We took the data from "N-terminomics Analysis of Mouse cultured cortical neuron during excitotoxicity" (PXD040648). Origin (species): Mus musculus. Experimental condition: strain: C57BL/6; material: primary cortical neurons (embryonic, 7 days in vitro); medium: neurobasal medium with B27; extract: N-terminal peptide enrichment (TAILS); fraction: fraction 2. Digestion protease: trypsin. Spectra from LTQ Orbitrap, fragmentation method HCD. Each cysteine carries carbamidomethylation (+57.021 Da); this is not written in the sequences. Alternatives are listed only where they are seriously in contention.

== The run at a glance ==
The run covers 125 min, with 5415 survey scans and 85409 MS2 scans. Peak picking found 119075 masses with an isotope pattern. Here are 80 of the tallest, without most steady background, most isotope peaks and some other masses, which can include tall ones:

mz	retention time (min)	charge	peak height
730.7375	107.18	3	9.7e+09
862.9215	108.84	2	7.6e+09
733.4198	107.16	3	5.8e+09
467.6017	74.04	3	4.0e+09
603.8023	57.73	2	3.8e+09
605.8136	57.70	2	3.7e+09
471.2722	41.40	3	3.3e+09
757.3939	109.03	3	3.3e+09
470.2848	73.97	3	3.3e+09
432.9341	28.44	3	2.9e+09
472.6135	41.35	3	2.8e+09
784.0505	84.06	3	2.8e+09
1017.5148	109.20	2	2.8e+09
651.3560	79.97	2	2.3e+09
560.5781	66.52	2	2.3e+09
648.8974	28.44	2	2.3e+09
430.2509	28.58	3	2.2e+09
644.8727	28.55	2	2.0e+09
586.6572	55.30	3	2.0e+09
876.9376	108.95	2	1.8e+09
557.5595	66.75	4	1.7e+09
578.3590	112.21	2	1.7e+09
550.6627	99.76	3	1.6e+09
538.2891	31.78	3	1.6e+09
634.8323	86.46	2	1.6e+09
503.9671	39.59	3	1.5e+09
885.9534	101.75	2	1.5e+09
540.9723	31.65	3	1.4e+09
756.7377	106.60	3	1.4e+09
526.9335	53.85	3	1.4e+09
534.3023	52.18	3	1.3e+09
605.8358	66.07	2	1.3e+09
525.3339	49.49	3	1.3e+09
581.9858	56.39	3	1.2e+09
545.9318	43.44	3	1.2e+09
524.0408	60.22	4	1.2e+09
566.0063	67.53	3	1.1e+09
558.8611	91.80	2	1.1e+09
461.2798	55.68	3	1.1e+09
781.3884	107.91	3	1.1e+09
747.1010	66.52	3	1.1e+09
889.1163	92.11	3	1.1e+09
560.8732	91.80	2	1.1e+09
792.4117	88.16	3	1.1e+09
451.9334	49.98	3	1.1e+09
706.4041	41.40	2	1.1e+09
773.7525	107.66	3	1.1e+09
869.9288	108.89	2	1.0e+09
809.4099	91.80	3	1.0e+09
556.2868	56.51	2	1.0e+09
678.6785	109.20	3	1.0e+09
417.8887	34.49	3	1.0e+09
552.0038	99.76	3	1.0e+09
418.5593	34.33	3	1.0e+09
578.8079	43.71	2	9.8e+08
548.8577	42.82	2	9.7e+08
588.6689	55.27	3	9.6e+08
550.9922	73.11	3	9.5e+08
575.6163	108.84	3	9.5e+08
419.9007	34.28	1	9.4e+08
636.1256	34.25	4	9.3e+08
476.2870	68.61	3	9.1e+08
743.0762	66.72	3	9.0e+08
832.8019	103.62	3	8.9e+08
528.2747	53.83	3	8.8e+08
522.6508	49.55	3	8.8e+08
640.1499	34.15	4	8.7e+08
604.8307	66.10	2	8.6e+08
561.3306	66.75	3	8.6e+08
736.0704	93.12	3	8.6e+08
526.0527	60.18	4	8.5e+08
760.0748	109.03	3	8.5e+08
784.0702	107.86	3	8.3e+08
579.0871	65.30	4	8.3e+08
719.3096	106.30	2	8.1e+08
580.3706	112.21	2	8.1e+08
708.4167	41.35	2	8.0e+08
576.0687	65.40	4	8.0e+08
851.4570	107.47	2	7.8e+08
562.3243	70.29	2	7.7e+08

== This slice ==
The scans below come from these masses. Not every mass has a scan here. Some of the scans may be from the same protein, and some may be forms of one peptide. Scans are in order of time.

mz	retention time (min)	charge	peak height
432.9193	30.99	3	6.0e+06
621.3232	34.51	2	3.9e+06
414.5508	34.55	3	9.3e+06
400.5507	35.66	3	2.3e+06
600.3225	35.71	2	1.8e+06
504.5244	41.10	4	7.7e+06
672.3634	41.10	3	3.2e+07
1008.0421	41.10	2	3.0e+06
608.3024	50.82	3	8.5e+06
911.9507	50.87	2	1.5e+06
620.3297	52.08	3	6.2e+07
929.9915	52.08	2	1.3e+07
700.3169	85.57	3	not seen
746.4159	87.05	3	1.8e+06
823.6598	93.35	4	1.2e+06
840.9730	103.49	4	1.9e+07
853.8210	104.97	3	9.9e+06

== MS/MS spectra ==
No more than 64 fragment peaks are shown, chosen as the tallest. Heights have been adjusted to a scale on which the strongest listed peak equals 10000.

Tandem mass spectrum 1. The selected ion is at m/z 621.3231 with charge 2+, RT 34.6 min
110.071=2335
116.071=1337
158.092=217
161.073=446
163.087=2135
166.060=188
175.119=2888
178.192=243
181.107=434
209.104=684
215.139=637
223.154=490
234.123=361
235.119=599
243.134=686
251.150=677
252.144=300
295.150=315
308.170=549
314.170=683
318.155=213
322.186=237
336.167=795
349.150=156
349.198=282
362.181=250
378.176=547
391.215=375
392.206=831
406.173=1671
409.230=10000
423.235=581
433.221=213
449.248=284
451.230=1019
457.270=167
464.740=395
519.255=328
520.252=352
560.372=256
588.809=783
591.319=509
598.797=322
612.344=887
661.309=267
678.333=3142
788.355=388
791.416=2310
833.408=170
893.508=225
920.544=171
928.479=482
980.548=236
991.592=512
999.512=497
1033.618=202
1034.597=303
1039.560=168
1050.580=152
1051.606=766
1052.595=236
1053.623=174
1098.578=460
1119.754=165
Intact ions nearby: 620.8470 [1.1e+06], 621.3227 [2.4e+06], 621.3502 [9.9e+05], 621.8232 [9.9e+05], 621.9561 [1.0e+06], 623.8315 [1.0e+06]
Top candidate: [Dimethyl]-DVAHLGPDPHR
Chance of being right: 90%
Competing matches: nothing close
From: Dihydropyrimidinase-related protein 2 (Dpysl2, A0AAQ4VMY7)
Explained peaks: [(110.071, "imm H"), (116.071, "a1"), (158.092, "y1-NH3"), (175.119, "y1"), (181.107, "internal AH-CO"), (209.104, "internal AH"), (215.139, "a2"), (223.154, "internal HL-CO"), (235.119, "internal PH"), (243.134, "b2"), (251.150, "internal HL"), (295.150, "y2-NH3"), (308.170, "internal VAH"), (314.170, "b3"), (322.186, "internal AHL"), (392.206, "y3-NH3"), (409.230, "y3"), (423.235, "a4"), (433.221, "b4-H2O"), (451.230, "b4"), (464.740, "y8^2+"), (661.309, "y6-NH3"), (678.333, "y6"), (791.416, "y7"), (833.408, "b8"), (928.479, "y8"), (999.512, "y9"), (1098.578, "y10")]

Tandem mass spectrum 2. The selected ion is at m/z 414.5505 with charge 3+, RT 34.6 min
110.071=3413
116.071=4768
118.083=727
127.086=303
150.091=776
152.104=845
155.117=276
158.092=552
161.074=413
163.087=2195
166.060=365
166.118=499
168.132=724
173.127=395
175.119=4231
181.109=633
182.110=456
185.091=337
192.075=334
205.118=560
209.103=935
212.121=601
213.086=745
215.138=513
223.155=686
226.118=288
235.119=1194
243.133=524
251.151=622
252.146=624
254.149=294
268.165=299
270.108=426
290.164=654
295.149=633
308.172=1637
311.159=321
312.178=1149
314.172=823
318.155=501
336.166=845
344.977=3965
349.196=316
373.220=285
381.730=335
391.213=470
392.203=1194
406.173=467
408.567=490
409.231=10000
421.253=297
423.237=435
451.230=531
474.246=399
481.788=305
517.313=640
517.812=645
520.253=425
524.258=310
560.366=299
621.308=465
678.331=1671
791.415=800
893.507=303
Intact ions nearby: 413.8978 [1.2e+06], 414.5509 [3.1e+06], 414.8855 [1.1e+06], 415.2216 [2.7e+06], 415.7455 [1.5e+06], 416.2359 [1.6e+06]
Same neutral mass as scan 1, in a different charge state and at about the same time. The peaks in common include that scan's b2, b3, b4, y1, y3, y6 and y7.
Top candidate: [Dimethyl]-DVAHLGPDPHR
Chance of being right: 90%
Competing matches: nothing close
From: Dihydropyrimidinase-related protein 2 (Dpysl2, A0AAQ4VMY7)
Explained peaks: [(110.071, "imm H"), (116.071, "a1"), (158.092, "y1-NH3"), (175.119, "y1"), (181.109, "internal AH-CO"), (185.091, "internal PD-CO"), (205.118, "y3^2+"), (209.103, "internal AH"), (213.086, "internal PD"), (215.138, "a2"), (223.155, "internal HL-CO"), (226.118, "b4^2+"), (235.119, "internal PH"), (243.133, "b2"), (251.151, "internal HL"), (268.165, "internal LGP"), (270.108, "internal GPD"), (295.149, "y2-NH3"), (308.172, "internal VAH"), (311.159, "y5^2+"), (312.178, "y2"), (314.172, "b3"), (392.203, "y3-NH3"), (409.231, "y3"), (421.253, "internal VAHL"), (423.237, "a4"), (451.230, "b4"), (524.258, "y4"), (621.308, "y5"), (678.331, "y6"), (791.415, "y7")]

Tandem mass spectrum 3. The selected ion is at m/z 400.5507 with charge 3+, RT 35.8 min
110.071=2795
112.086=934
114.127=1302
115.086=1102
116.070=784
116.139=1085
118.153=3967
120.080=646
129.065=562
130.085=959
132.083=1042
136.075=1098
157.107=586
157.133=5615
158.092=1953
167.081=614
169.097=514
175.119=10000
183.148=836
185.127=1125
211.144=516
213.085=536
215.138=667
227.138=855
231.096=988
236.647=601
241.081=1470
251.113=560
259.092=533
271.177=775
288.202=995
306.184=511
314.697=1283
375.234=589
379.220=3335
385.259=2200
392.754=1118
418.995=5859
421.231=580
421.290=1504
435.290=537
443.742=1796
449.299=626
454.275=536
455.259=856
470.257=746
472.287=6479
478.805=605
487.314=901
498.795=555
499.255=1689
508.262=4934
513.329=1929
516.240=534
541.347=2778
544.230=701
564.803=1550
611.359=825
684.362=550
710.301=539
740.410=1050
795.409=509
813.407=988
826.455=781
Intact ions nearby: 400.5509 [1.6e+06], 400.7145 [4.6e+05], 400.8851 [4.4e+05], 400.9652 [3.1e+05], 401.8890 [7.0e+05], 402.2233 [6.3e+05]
Top candidate: ALEEERPSLR
Chance of being right: 99%
Competing matches: nothing close
From: Ribonuclease inhibitor (Rnh1, Q91VI7)
Explained peaks: [(112.086, "imm R-NH3"), (157.107, "y1-H2O"), (157.133, "a2"), (158.092, "y1-NH3"), (175.119, "y1"), (185.127, "b2"), (231.096, "internal EE-CO"), (236.647, "y4^2+"), (241.081, "internal EE-H2O"), (259.092, "internal EE"), (271.177, "y2-NH3"), (288.202, "y2"), (306.184, "y5-NH3^2+"), (314.697, "y5^2+"), (375.234, "y3"), (379.220, "y6^2+"), (443.742, "y7^2+"), (454.275, "y4-H2O"), (455.259, "y4-NH3"), (472.287, "y4"), (499.255, "y8-H2O^2+"), (508.262, "y8^2+"), (564.803, "y9^2+"), (611.359, "y5-NH3"), (740.410, "y6-NH3")]

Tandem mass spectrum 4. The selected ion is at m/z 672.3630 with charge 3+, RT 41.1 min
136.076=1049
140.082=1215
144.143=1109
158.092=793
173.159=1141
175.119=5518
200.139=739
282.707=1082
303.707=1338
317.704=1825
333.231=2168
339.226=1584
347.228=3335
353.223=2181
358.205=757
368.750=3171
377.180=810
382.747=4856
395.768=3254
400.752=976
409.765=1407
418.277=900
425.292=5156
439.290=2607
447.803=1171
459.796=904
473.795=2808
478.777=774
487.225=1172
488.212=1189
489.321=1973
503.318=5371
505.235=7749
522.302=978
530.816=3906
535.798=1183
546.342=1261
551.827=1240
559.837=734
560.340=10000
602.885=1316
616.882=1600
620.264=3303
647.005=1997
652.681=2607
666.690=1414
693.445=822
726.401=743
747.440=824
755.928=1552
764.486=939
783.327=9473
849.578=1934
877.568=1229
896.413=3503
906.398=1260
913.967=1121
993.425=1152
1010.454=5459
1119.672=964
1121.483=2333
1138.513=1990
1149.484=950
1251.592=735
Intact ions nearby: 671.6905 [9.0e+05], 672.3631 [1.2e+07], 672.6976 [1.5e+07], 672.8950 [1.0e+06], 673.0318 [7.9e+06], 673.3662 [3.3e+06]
Top candidate: [Dimethyl:2H(4)]-RASGK[Dimethyl:2H(4)]EALQNIYDQSDR
Chance of being right: 90%
Competing matches: nothing close
From: Dihydropyrimidinase-related protein 2 (Dpysl2, A0AAQ4VMY7)
Explained peaks: [(136.076, "imm Y"), (158.092, "y1-NH3"), (175.119, "y1"), (282.707, "b5^2+"), (377.180, "y3"), (382.747, "b7^2+"), (439.290, "b8^2+"), (487.225, "y4-H2O"), (488.212, "y4-NH3"), (503.318, "b9^2+"), (505.235, "y4"), (551.827, "b10-NH3^2+"), (560.340, "b10^2+"), (616.882, "b11^2+"), (620.264, "y5"), (666.690, "prec-NH3^3+"), (693.445, "b6"), (755.928, "b13^2+"), (764.486, "b7"), (783.327, "y6"), (849.578, "a8"), (877.568, "b8"), (896.413, "y7"), (913.967, "y16^2+"), (993.425, "y8-NH3"), (1010.454, "y8"), (1119.672, "b10"), (1121.483, "y9-NH3"), (1138.513, "y9"), (1251.592, "y10")]

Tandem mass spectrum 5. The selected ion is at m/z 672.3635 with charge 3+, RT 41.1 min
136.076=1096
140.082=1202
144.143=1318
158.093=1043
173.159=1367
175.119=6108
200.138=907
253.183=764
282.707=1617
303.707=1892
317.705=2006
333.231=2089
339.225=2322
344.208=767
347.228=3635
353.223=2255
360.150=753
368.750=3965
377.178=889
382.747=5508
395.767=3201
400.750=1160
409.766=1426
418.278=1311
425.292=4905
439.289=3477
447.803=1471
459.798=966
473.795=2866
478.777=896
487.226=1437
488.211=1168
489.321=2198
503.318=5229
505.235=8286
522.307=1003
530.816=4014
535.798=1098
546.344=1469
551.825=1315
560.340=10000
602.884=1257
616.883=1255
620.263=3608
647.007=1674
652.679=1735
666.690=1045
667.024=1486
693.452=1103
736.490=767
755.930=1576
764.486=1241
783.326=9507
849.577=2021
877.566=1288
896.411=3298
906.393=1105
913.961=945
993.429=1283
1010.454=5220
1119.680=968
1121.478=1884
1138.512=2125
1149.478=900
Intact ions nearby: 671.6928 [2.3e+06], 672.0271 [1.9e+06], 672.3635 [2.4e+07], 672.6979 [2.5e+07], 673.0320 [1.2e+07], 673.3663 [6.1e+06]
The same precursor as scan 4 and at about the same time. Shared peaks include that scan's y3, y4, y5, y6, y7, y8, y9 and y16^2+.
Top candidate: [Dimethyl:2H(4)]-RASGK[Dimethyl:2H(4)]EALQNIYDQSDR
Chance of being right: 90%
Competing matches: nothing close
From: Dihydropyrimidinase-related protein 2 (Dpysl2, A0AAQ4VMY7)
Explained peaks: [(136.076, "imm Y"), (158.093, "y1-NH3"), (175.119, "y1"), (282.707, "b5^2+"), (360.150, "y3-NH3"), (377.178, "y3"), (382.747, "b7^2+"), (439.289, "b8^2+"), (487.226, "y4-H2O"), (488.211, "y4-NH3"), (503.318, "b9^2+"), (505.235, "y4"), (551.825, "b10-NH3^2+"), (560.340, "b10^2+"), (616.883, "b11^2+"), (620.263, "y5"), (666.690, "prec-NH3^3+"), (667.024, "prec-NH3^3+ M+1"), (693.452, "b6"), (736.490, "a7"), (755.930, "b13^2+"), (764.486, "b7"), (783.326, "y6"), (849.577, "a8"), (877.566, "b8"), (896.411, "y7"), (913.961, "y16^2+"), (993.429, "y8-NH3"), (1010.454, "y8"), (1119.680, "b10"), (1121.478, "y9-NH3"), (1138.512, "y9")]

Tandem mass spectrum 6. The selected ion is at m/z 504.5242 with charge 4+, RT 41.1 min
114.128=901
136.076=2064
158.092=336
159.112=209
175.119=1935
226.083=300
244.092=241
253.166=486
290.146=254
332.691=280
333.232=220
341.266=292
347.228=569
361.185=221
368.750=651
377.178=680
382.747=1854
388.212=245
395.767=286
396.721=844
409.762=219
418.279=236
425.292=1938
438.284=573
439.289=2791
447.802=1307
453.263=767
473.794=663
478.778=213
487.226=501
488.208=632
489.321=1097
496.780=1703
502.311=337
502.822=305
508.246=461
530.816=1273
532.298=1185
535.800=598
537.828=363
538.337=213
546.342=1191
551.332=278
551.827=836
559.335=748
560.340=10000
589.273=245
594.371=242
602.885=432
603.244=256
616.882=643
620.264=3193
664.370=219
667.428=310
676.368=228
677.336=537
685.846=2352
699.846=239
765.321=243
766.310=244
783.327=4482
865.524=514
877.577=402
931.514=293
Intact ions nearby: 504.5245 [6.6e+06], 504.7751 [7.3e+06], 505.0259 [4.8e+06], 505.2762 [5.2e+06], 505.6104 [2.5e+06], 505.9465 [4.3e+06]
Same neutral mass as scan 4, at another charge and at about the same time. Recurring here: that scan's b8, b8^2+, b10^2+, b11^2+, y1, y3, y5 and y6.
Top candidate: [Dimethyl:2H(4)]-RASGK[Dimethyl:2H(4)]EALQNIYDQSDR
Chance of being right: 90%
Competing matches: nothing close
From: Dihydropyrimidinase-related protein 2 (Dpysl2, A0AAQ4VMY7)
Explained peaks: [(136.076, "imm Y"), (158.092, "y1-NH3"), (175.119, "y1"), (244.092, "internal DQ"), (290.146, "y2"), (377.178, "y3"), (382.747, "b7^2+"), (439.289, "b8^2+"), (487.226, "y4-H2O"), (488.208, "y4-NH3"), (551.332, "b10-H2O^2+"), (551.827, "b10-NH3^2+"), (560.340, "b10^2+"), (616.882, "b11^2+"), (620.264, "y5"), (765.321, "y6-H2O"), (783.327, "y6"), (877.577, "b8")]

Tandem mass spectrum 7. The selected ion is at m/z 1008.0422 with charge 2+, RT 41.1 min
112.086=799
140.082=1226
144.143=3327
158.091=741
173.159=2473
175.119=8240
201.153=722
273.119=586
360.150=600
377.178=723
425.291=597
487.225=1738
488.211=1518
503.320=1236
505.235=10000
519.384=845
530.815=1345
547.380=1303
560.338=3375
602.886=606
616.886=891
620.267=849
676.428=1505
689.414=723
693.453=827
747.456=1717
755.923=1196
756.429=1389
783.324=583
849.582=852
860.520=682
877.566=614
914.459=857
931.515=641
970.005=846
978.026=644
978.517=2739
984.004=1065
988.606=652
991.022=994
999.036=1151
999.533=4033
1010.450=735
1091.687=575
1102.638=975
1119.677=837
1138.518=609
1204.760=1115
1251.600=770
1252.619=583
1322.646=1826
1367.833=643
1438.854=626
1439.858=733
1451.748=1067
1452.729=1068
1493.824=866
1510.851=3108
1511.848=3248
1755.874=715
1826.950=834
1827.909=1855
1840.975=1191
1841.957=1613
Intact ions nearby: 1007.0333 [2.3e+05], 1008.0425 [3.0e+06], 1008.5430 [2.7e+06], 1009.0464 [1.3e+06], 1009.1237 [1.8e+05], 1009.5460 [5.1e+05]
The same neutral mass as scan 5, at another charge and at about the same time. The peaks in common include scan 5's b13^2+, y1, y3, y4, y5, y6, y8 and y9.
Top candidate: [Dimethyl:2H(4)]-RASGK[Dimethyl:2H(4)]EALQNIYDQSDR
Chance of being right: 90%
Competing matches: nothing close
From: Dihydropyrimidinase-related protein 2 (Dpysl2, A0AAQ4VMY7)
Explained peaks: [(112.086, "imm R-NH3"), (158.091, "y1-NH3"), (175.119, "y1"), (273.119, "y2-NH3"), (360.150, "y3-NH3"), (377.178, "y3"), (487.225, "y4-H2O"), (488.211, "y4-NH3"), (503.320, "b9^2+"), (505.235, "y4"), (547.380, "b5-NH3"), (560.338, "b10^2+"), (616.886, "b11^2+"), (620.267, "y5"), (676.428, "b6-NH3"), (689.414, "b12-H2O^2+"), (693.453, "b6"), (747.456, "b7-NH3"), (755.923, "b13^2+"), (756.429, "b13^2+ M+1"), (783.324, "y6"), (849.582, "a8"), (877.566, "b8"), (988.606, "b9-NH3"), (999.036, "prec-H2O^2+"), (999.533, "prec-NH3^2+"), (1010.450, "y8"), (1091.687, "a10"), (1102.638, "b10-NH3"), (1119.677, "b10"), (1138.518, "y9"), (1251.600, "y10"), (1322.646, "y11"), (1493.824, "b13-NH3"), (1510.851, "b13"), (1511.848, "b13 M+1"), (1755.874, "y15"), (1826.950, "y16"), (1840.975, "b16")]

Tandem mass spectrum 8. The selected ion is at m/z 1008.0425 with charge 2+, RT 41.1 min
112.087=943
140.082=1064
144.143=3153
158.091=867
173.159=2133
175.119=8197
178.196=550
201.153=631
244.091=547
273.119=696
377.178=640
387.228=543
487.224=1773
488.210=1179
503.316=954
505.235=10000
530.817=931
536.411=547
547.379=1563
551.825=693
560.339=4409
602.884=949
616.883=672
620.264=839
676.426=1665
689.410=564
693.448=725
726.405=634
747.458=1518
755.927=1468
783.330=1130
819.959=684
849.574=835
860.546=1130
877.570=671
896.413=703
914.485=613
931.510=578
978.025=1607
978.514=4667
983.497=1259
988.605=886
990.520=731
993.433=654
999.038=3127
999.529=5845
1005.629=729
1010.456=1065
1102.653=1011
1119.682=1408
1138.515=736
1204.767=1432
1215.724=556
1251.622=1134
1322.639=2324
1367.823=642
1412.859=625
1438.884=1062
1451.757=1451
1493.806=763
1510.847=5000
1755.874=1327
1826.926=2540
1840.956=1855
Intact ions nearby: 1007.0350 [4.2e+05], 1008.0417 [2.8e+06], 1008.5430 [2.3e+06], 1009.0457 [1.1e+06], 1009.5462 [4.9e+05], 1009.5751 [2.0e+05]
The same precursor as scan 7 and at about the same time. Recurring here: scan 7's y4, y5, y6, y8, y9, y11, y15 and y16.
Top candidate: [Dimethyl:2H(4)]-RASGK[Dimethyl:2H(4)]EALQNIYDQSDR
Chance of being right: 90%
Competing matches: nothing close
From: Dihydropyrimidinase-related protein 2 (Dpysl2, A0AAQ4VMY7)
Explained peaks: [(112.087, "imm R-NH3"), (158.091, "y1-NH3"), (175.119, "y1"), (244.091, "internal DQ"), (273.119, "y2-NH3"), (377.178, "y3"), (387.228, "b4-NH3"), (487.224, "y4-H2O"), (488.210, "y4-NH3"), (503.316, "b9^2+"), (505.235, "y4"), (547.379, "b5-NH3"), (551.825, "b10-NH3^2+"), (560.339, "b10^2+"), (616.883, "b11^2+"), (620.264, "y5"), (676.426, "b6-NH3"), (689.410, "b12-H2O^2+"), (693.448, "b6"), (747.458, "b7-NH3"), (755.927, "b13^2+"), (783.330, "y6"), (819.959, "b14^2+"), (849.574, "a8"), (860.546, "b8-NH3"), (877.570, "b8"), (896.413, "y7"), (988.605, "b9-NH3"), (993.433, "y8-NH3"), (999.038, "prec-H2O^2+"), (999.529, "prec-NH3^2+"), (1005.629, "b9"), (1010.456, "y8"), (1102.653, "b10-NH3"), (1119.682, "b10"), (1138.515, "y9"), (1215.724, "b11-NH3"), (1322.639, "y11"), (1493.806, "b13-NH3"), (1510.847, "b13"), (1755.874, "y15"), (1826.926, "y16"), (1840.956, "b16")]

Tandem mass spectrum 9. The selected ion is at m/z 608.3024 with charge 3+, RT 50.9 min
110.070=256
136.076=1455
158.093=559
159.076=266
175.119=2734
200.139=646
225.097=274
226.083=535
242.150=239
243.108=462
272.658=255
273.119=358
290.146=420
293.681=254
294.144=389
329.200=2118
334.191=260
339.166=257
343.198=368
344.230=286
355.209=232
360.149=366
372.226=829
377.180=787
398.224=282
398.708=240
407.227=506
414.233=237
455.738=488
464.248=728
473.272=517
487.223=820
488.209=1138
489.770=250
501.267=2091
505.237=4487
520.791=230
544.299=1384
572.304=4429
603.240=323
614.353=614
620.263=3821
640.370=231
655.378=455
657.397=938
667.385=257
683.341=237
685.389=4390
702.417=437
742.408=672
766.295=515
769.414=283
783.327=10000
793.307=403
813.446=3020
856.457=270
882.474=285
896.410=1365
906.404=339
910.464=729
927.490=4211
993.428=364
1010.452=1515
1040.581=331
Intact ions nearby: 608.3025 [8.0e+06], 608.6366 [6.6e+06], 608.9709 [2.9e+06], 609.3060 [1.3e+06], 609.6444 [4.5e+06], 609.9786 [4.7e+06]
Compared with scan 4, this peptide measures about 192.18 Da lighter. Shared peaks include that scan's y1, y3, y4, y5, y6, y7 and y8. Moved by the same mass, divided by the ion's charge: that scan's b6 to 501.267 (b5 here), b7 to 572.304 (b6 here), b8 to 685.389 (b7 here), b8^2+ to 343.198 (b7^2+ here), b9^2+ to 407.227 (b8^2+ here).
Top candidate: ASGK[Dimethyl]EALQNIYDQSDR
Chance of being right: 85%
Competing matches: nothing close
From: Dihydropyrimidinase-related protein 2 (Dpysl2, A0AAQ4VMY7)
Explained peaks: [(136.076, "imm Y"), (158.093, "y1-NH3"), (159.076, "b2"), (175.119, "y1"), (242.150, "internal LQ"), (243.108, "internal QN"), (273.119, "y2-NH3"), (290.146, "y2"), (334.191, "b7-H2O^2+"), (343.198, "b7^2+"), (344.230, "a4"), (360.149, "y3-NH3"), (372.226, "b4"), (377.180, "y3"), (398.224, "b8-H2O^2+"), (407.227, "b8^2+"), (414.233, "internal GK[Dimethyl]EA"), (455.738, "b9-NH3^2+"), (464.248, "b9^2+"), (473.272, "a5"), (487.223, "y4-H2O"), (488.209, "y4-NH3"), (501.267, "b5"), (505.237, "y4"), (520.791, "b10^2+"), (572.304, "b6"), (603.240, "y5-NH3"), (620.263, "y5"), (657.397, "a7"), (685.389, "b7"), (766.295, "y6-NH3"), (783.327, "y6"), (813.446, "b8"), (896.410, "y7"), (910.464, "b9-NH3"), (927.490, "b9"), (993.428, "y8-NH3"), (1010.452, "y8"), (1040.581, "b10")]

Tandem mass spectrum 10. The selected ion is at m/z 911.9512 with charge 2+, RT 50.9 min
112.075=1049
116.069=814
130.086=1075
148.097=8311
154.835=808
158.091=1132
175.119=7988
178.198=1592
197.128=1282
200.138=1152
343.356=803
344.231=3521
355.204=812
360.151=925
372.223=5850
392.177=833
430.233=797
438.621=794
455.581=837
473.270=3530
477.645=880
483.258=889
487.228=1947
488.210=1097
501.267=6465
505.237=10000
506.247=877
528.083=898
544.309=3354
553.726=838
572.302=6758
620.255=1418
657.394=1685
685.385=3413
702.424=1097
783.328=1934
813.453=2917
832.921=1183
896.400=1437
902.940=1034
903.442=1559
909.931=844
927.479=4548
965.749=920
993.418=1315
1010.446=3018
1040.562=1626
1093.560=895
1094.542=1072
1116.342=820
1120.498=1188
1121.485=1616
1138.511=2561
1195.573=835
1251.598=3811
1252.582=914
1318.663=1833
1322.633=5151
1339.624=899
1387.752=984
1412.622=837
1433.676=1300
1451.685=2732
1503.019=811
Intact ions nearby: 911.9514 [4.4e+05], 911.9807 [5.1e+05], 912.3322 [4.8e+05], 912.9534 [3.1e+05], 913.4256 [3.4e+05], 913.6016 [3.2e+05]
Same neutral mass as scan 9, at another charge and at about the same time. Shared peaks include scan 9's b9, b10, y1, y4, y5, y6, y7 and y8.
Top candidate: ASGK[Dimethyl]EALQNIYDQSDR
Chance of being right: 85%
Competing matches: nothing close
From: Dihydropyrimidinase-related protein 2 (Dpysl2, A0AAQ4VMY7)
Explained peaks: [(158.091, "y1-NH3"), (175.119, "y1"), (344.231, "a4"), (355.204, "b4-NH3"), (360.151, "y3-NH3"), (372.223, "b4"), (473.270, "a5"), (483.258, "b5-H2O"), (487.228, "y4-H2O"), (488.210, "y4-NH3"), (501.267, "b5"), (505.237, "y4"), (544.309, "a6"), (572.302, "b6"), (620.255, "y5"), (657.394, "a7"), (685.385, "b7"), (783.328, "y6"), (813.453, "b8"), (832.921, "y14^2+"), (896.400, "y7"), (902.940, "prec-H2O^2+"), (903.442, "prec-NH3^2+"), (927.479, "b9"), (993.418, "y8-NH3"), (1010.446, "y8"), (1040.562, "b10"), (1120.498, "y9-H2O"), (1121.485, "y9-NH3"), (1138.511, "y9"), (1251.598, "y10"), (1318.663, "b12"), (1322.633, "y11"), (1433.676, "y12-H2O"), (1451.685, "y12")]

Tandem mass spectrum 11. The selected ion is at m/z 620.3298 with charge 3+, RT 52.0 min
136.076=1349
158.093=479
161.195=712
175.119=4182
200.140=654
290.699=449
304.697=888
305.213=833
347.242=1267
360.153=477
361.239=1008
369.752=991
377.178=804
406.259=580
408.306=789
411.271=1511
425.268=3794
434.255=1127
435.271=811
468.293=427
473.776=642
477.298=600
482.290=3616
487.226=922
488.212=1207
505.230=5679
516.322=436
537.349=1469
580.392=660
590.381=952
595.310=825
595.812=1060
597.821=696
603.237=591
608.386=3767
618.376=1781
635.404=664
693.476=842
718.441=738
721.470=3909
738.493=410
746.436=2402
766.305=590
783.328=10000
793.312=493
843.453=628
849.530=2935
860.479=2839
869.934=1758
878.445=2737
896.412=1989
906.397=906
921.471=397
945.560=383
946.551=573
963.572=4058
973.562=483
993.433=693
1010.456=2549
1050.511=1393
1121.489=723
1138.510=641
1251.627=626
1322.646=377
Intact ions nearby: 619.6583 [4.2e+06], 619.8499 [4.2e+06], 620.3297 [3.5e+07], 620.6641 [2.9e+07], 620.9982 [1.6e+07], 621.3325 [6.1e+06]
Against scan 4, the neutral mass is about 156.10 Da lighter. Recurring here: that scan's y1, y3, y6, y7, y8 and y9. Shifted by that mass, divided by the ion's charge: that scan's b6 to 537.349 (b5 here), b7 to 608.386 (b6 here), b7^2+ to 304.697 (b6^2+ here), b8 to 721.470 (b7 here), b8^2+ to 361.239 (b7^2+ here).
Top candidate: [Dimethyl:2H(4)]-ASGK[Dimethyl:2H(4)]EALQNIYDQSDR
Chance of being right: 90%
Competing matches: nothing close
From: Dihydropyrimidinase-related protein 2 (Dpysl2, A0AAQ4VMY7)
Explained peaks: [(136.076, "imm Y"), (158.093, "y1-NH3"), (175.119, "y1"), (304.697, "b6^2+"), (305.213, "internal SGK[Dimethyl:2H(4)]"), (360.153, "y3-NH3"), (361.239, "b7^2+"), (377.178, "y3"), (408.306, "b4"), (425.268, "b8^2+"), (434.255, "internal SGK[Dimethyl:2H(4)]E"), (473.776, "b9-NH3^2+"), (482.290, "b9^2+"), (487.226, "y4-H2O"), (488.212, "y4-NH3"), (537.349, "b5"), (580.392, "a6"), (590.381, "b6-H2O"), (603.237, "y5-NH3"), (608.386, "b6"), (693.476, "a7"), (721.470, "b7"), (766.305, "y6-NH3"), (783.328, "y6"), (849.530, "b8"), (869.934, "y15-NH3^2+"), (878.445, "y15^2+"), (896.412, "y7"), (945.560, "b9-H2O"), (946.551, "b9-NH3"), (963.572, "b9"), (993.433, "y8-NH3"), (1010.456, "y8"), (1121.489, "y9-NH3"), (1138.510, "y9"), (1322.646, "y11")]

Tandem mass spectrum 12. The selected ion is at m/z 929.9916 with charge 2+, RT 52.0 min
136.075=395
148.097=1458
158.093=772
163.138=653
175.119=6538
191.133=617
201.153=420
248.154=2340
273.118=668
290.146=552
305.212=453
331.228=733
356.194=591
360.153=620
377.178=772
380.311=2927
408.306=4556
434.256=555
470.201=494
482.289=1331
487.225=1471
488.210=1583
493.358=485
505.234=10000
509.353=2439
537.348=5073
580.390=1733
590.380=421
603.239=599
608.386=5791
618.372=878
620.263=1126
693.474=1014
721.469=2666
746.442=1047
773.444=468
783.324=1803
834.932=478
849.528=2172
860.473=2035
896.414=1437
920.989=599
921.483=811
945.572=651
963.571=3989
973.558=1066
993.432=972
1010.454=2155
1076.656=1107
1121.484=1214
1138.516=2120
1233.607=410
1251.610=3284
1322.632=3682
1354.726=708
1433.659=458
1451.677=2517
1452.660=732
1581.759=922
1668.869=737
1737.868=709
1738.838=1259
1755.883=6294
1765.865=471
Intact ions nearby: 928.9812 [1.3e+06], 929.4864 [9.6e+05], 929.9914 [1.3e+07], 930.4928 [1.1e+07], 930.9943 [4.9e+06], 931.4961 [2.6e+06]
The same neutral mass as scan 11, at another charge and at about the same time. Recurring here: that scan's b9^2+, y1, y3, y6, y7, y8, y9 and y11.
Top candidate: [Dimethyl:2H(4)]-ASGK[Dimethyl:2H(4)]EALQNIYDQSDR
Chance of being right: 90%
Competing matches: nothing close
From: Dihydropyrimidinase-related protein 2 (Dpysl2, A0AAQ4VMY7)
Explained peaks: [(136.075, "imm Y"), (158.093, "y1-NH3"), (163.138, "a2"), (175.119, "y1"), (191.133, "b2"), (248.154, "b3"), (273.118, "y2-NH3"), (290.146, "y2"), (305.212, "internal SGK[Dimethyl:2H(4)]"), (356.194, "internal LQN"), (360.153, "y3-NH3"), (377.178, "y3"), (380.311, "a4"), (408.306, "b4"), (434.256, "internal SGK[Dimethyl:2H(4)]E"), (482.289, "b9^2+"), (487.225, "y4-H2O"), (488.210, "y4-NH3"), (505.234, "y4"), (509.353, "a5"), (537.348, "b5"), (580.390, "a6"), (590.380, "b6-H2O"), (603.239, "y5-NH3"), (608.386, "b6"), (620.263, "y5"), (693.474, "a7"), (721.469, "b7"), (783.324, "y6"), (834.932, "y14^2+"), (849.528, "b8"), (896.414, "y7"), (920.989, "prec-H2O^2+"), (921.483, "prec-NH3^2+"), (963.571, "b9"), (993.432, "y8-NH3"), (1010.454, "y8"), (1076.656, "b10"), (1121.484, "y9-NH3"), (1138.516, "y9"), (1322.632, "y11"), (1433.659, "y12-H2O"), (1451.677, "y12"), (1737.868, "y15-H2O"), (1755.883, "y15")]

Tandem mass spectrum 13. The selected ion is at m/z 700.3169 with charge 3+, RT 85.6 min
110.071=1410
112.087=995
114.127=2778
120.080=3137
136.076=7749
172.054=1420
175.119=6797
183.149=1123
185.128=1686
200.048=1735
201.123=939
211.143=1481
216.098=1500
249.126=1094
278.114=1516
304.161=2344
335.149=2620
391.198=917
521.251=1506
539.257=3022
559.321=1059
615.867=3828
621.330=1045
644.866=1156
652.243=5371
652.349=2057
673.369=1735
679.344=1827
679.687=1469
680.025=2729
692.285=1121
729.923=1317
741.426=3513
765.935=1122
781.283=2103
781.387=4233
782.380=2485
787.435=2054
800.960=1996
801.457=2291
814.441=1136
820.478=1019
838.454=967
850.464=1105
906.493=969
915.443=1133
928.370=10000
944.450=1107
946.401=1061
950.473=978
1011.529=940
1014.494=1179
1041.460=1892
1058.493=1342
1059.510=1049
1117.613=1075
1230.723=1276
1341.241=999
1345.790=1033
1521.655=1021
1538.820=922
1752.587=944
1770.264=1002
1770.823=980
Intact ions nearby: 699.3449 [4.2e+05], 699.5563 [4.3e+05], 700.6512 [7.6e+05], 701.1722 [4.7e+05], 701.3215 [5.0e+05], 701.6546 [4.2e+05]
Top candidate: [Dimethyl]-THNSALEYNIFEGMECR
Chance of being right: 90%
Competing matches: nothing close
From: Dihydropyrimidinase-related protein 2 (Dpysl2, A0AAQ4VMY7)
Explained peaks: [(110.071, "imm H"), (112.087, "imm R-NH3"), (120.080, "imm F"), (136.076, "imm Y"), (175.119, "y1"), (185.128, "internal AL"), (278.114, "internal YN"), (335.149, "y2"), (391.198, "b7^2+"), (521.251, "b5-H2O"), (539.257, "b5"), (652.243, "y5"), (652.349, "b6"), (781.283, "y6"), (781.387, "b7"), (928.370, "y7"), (944.450, "b8"), (1041.460, "y8"), (1058.493, "b9")]

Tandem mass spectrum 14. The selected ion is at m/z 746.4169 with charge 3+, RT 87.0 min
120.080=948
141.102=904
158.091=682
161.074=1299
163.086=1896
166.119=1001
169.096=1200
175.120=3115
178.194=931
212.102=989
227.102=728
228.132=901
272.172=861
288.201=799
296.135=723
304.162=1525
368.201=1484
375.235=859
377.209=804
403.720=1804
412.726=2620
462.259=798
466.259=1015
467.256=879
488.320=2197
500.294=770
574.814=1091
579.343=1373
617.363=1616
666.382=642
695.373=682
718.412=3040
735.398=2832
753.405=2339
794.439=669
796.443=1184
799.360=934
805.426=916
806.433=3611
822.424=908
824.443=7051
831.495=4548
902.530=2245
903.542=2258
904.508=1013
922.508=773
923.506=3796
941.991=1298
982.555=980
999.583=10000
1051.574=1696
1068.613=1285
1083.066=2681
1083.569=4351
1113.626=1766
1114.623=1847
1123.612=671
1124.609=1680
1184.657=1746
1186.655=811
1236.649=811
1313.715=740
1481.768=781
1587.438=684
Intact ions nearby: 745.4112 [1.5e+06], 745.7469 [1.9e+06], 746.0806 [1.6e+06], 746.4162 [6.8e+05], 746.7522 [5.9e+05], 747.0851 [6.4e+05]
Top candidate: [Dimethyl:2H(4)]-CK[Dimethyl:2H(4)]DISSAVQANPALTELSLR
Chance of being right: 90%
Competing matches: nothing close
From: Ribonuclease inhibitor (Rnh1, Q91VI7)
Explained peaks: [(158.091, "y1-NH3"), (175.120, "y1"), (288.201, "y2"), (375.235, "y3"), (488.320, "y4"), (500.294, "y9^2+"), (617.363, "y5"), (695.373, "b13-NH3^2+"), (718.412, "y6"), (831.495, "y7"), (902.530, "y8"), (923.506, "b17-NH3^2+"), (982.555, "y9-NH3"), (999.583, "y9"), (1113.626, "y10"), (1114.623, "y10 M+1"), (1124.609, "b10"), (1184.657, "y11")]

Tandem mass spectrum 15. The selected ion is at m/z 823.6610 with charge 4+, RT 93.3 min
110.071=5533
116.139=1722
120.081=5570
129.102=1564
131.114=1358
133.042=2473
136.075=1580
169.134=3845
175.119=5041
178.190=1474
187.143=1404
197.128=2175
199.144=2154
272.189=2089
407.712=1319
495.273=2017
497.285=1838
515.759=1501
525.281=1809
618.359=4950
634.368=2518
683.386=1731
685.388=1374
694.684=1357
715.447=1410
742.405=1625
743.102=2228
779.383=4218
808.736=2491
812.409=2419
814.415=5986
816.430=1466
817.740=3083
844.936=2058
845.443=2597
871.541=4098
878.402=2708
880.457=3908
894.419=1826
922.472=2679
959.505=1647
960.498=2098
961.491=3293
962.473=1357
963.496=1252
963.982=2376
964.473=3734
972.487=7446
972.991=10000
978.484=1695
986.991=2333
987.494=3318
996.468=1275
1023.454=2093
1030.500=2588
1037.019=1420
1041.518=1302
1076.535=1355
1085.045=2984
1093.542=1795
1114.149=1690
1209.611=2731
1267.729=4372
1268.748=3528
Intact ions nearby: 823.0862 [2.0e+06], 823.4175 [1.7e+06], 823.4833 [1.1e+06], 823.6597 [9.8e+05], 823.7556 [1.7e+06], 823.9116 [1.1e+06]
Top candidate: [Dimethyl:2H(4)]-QK[Dimethyl:2H(4)]FCGMFCPVEGSSENK[Dimethyl:2H(4)]TIDFDSLSVGR
Chance of being right: 40%
Competing matches: nothing close
From: Dihydropyrimidinase-related protein 2 (Dpysl2, A0AAQ4VMY7), if the peptide is right
Explained peaks: [(120.081, "imm F"), (133.042, "imm C(cam)"), (175.119, "y1"), (495.273, "y13^3+"), (525.281, "internal K[Dimethyl:2H(4)]FCG"), (618.359, "y6"), (685.388, "b5"), (742.405, "y13^2+"), (816.430, "b6"), (880.457, "y8"), (922.472, "y17^2+"), (963.496, "b7"), (978.484, "y18-NH3^2+"), (986.991, "y18^2+"), (987.494, "y18^2+ M+1"), (1076.535, "y20-NH3^2+"), (1085.045, "y20^2+"), (1209.611, "y11")]

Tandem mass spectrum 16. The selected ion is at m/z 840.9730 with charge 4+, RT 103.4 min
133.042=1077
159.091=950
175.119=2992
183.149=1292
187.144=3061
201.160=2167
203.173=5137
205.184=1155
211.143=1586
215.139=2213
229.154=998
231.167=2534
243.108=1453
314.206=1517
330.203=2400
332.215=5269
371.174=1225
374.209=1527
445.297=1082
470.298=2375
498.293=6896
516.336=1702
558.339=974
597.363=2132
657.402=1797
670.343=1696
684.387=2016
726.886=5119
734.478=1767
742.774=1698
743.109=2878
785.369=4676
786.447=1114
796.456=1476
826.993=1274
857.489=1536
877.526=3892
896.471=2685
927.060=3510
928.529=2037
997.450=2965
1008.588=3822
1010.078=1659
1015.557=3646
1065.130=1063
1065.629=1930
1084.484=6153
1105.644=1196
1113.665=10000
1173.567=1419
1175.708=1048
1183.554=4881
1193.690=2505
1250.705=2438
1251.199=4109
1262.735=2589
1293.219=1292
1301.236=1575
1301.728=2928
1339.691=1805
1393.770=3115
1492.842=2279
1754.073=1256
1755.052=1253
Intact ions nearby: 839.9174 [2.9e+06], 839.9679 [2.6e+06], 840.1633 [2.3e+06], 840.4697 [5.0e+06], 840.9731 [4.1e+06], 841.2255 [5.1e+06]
Top candidate: [Dimethyl:2H(4)]-SITIANQTNCPLYVTK[Dimethyl:2H(4)]VMSK[Dimethyl:2H(4)]SAAEVIAQAR
Chance of being right: 90%
Competing matches: nothing close
From: Dihydropyrimidinase-related protein 2 (Dpysl2, A0AAQ4VMY7)
Explained peaks: [(133.042, "imm C(cam)"), (175.119, "y1"), (183.149, "internal PL-CO"), (187.144, "internal IT-CO"), (205.184, "a2"), (211.143, "internal PL"), (215.139, "internal IT"), (243.108, "internal NQ"), (371.174, "internal CPL"), (374.209, "y3"), (498.293, "y14^3+"), (558.339, "y5"), (657.402, "y6"), (734.478, "internal PLYVTK[Dimethyl:2H(4)]"), (742.774, "y20^3+"), (743.109, "y20^3+ M+1"), (786.447, "y7"), (826.993, "y15^2+"), (857.489, "y8"), (877.526, "y16^2+"), (927.060, "y17^2+"), (928.529, "y9"), (1008.588, "y18^2+"), (1015.557, "y10"), (1065.130, "y19^2+"), (1065.629, "y19^2+ M+1"), (1113.665, "y20^2+"), (1175.708, "y11"), (1193.690, "y21^2+"), (1250.705, "y22^2+"), (1251.199, "y22^2+ M+1"), (1262.735, "y12"), (1301.236, "y23^2+"), (1301.728, "y23^2+ M+1"), (1393.770, "y13"), (1492.842, "y14"), (1754.073, "y16")]

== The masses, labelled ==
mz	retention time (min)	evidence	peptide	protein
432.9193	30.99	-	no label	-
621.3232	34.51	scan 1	[Dimethyl]-DVAHLGPDPHR	Dpysl2
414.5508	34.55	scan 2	[Dimethyl]-DVAHLGPDPHR	Dpysl2
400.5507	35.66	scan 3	ALEEERPSLR	Rnh1
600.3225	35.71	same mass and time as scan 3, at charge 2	ALEEERPSLR	Rnh1
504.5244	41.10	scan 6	[Dimethyl:2H(4)]-RASGK[Dimethyl:2H(4)]EALQNIYDQSDR	Dpysl2
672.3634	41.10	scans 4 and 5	[Dimethyl:2H(4)]-RASGK[Dimethyl:2H(4)]EALQNIYDQSDR	Dpysl2
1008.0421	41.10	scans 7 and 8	[Dimethyl:2H(4)]-RASGK[Dimethyl:2H(4)]EALQNIYDQSDR	Dpysl2
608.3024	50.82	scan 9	ASGK[Dimethyl]EALQNIYDQSDR	Dpysl2
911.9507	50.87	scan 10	ASGK[Dimethyl]EALQNIYDQSDR	Dpysl2
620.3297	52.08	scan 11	[Dimethyl:2H(4)]-ASGK[Dimethyl:2H(4)]EALQNIYDQSDR	Dpysl2
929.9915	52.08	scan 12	[Dimethyl:2H(4)]-ASGK[Dimethyl:2H(4)]EALQNIYDQSDR	Dpysl2
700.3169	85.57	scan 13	[Dimethyl]-THNSALEYNIFEGMECR	Dpysl2
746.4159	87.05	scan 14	[Dimethyl:2H(4)]-CK[Dimethyl:2H(4)]DISSAVQANPALTELSLR	Rnh1
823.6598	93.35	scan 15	[Dimethyl:2H(4)]-QK[Dimethyl:2H(4)]FCGMFCPVEGSSENK[Dimethyl:2H(4)]TIDFDSLSVGR (only a guess)	Dpysl2, if the peptide is right
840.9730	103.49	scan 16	[Dimethyl:2H(4)]-SITIANQTNCPLYVTK[Dimethyl:2H(4)]VMSK[Dimethyl:2H(4)]SAAEVIAQAR	Dpysl2
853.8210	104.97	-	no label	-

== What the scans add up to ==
- Scans 1, 2, 4, 5, 6, 7, 8, 9, 10, 11, 12, 13 and 16: 5 peptides of Dihydropyrimidinase-related protein 2 (Dpysl2, A0AAQ4VMY7). These scans cover residues 70-80, 101-117, 340-369 and 525-541 of its 673 residues. Scan 15 may belong here too.
- Scans 3 and 14: 2 peptides of Ribonuclease inhibitor (Rnh1, Q91VI7). These scans cover residues 40-59 and 444-453 of its 456 residues.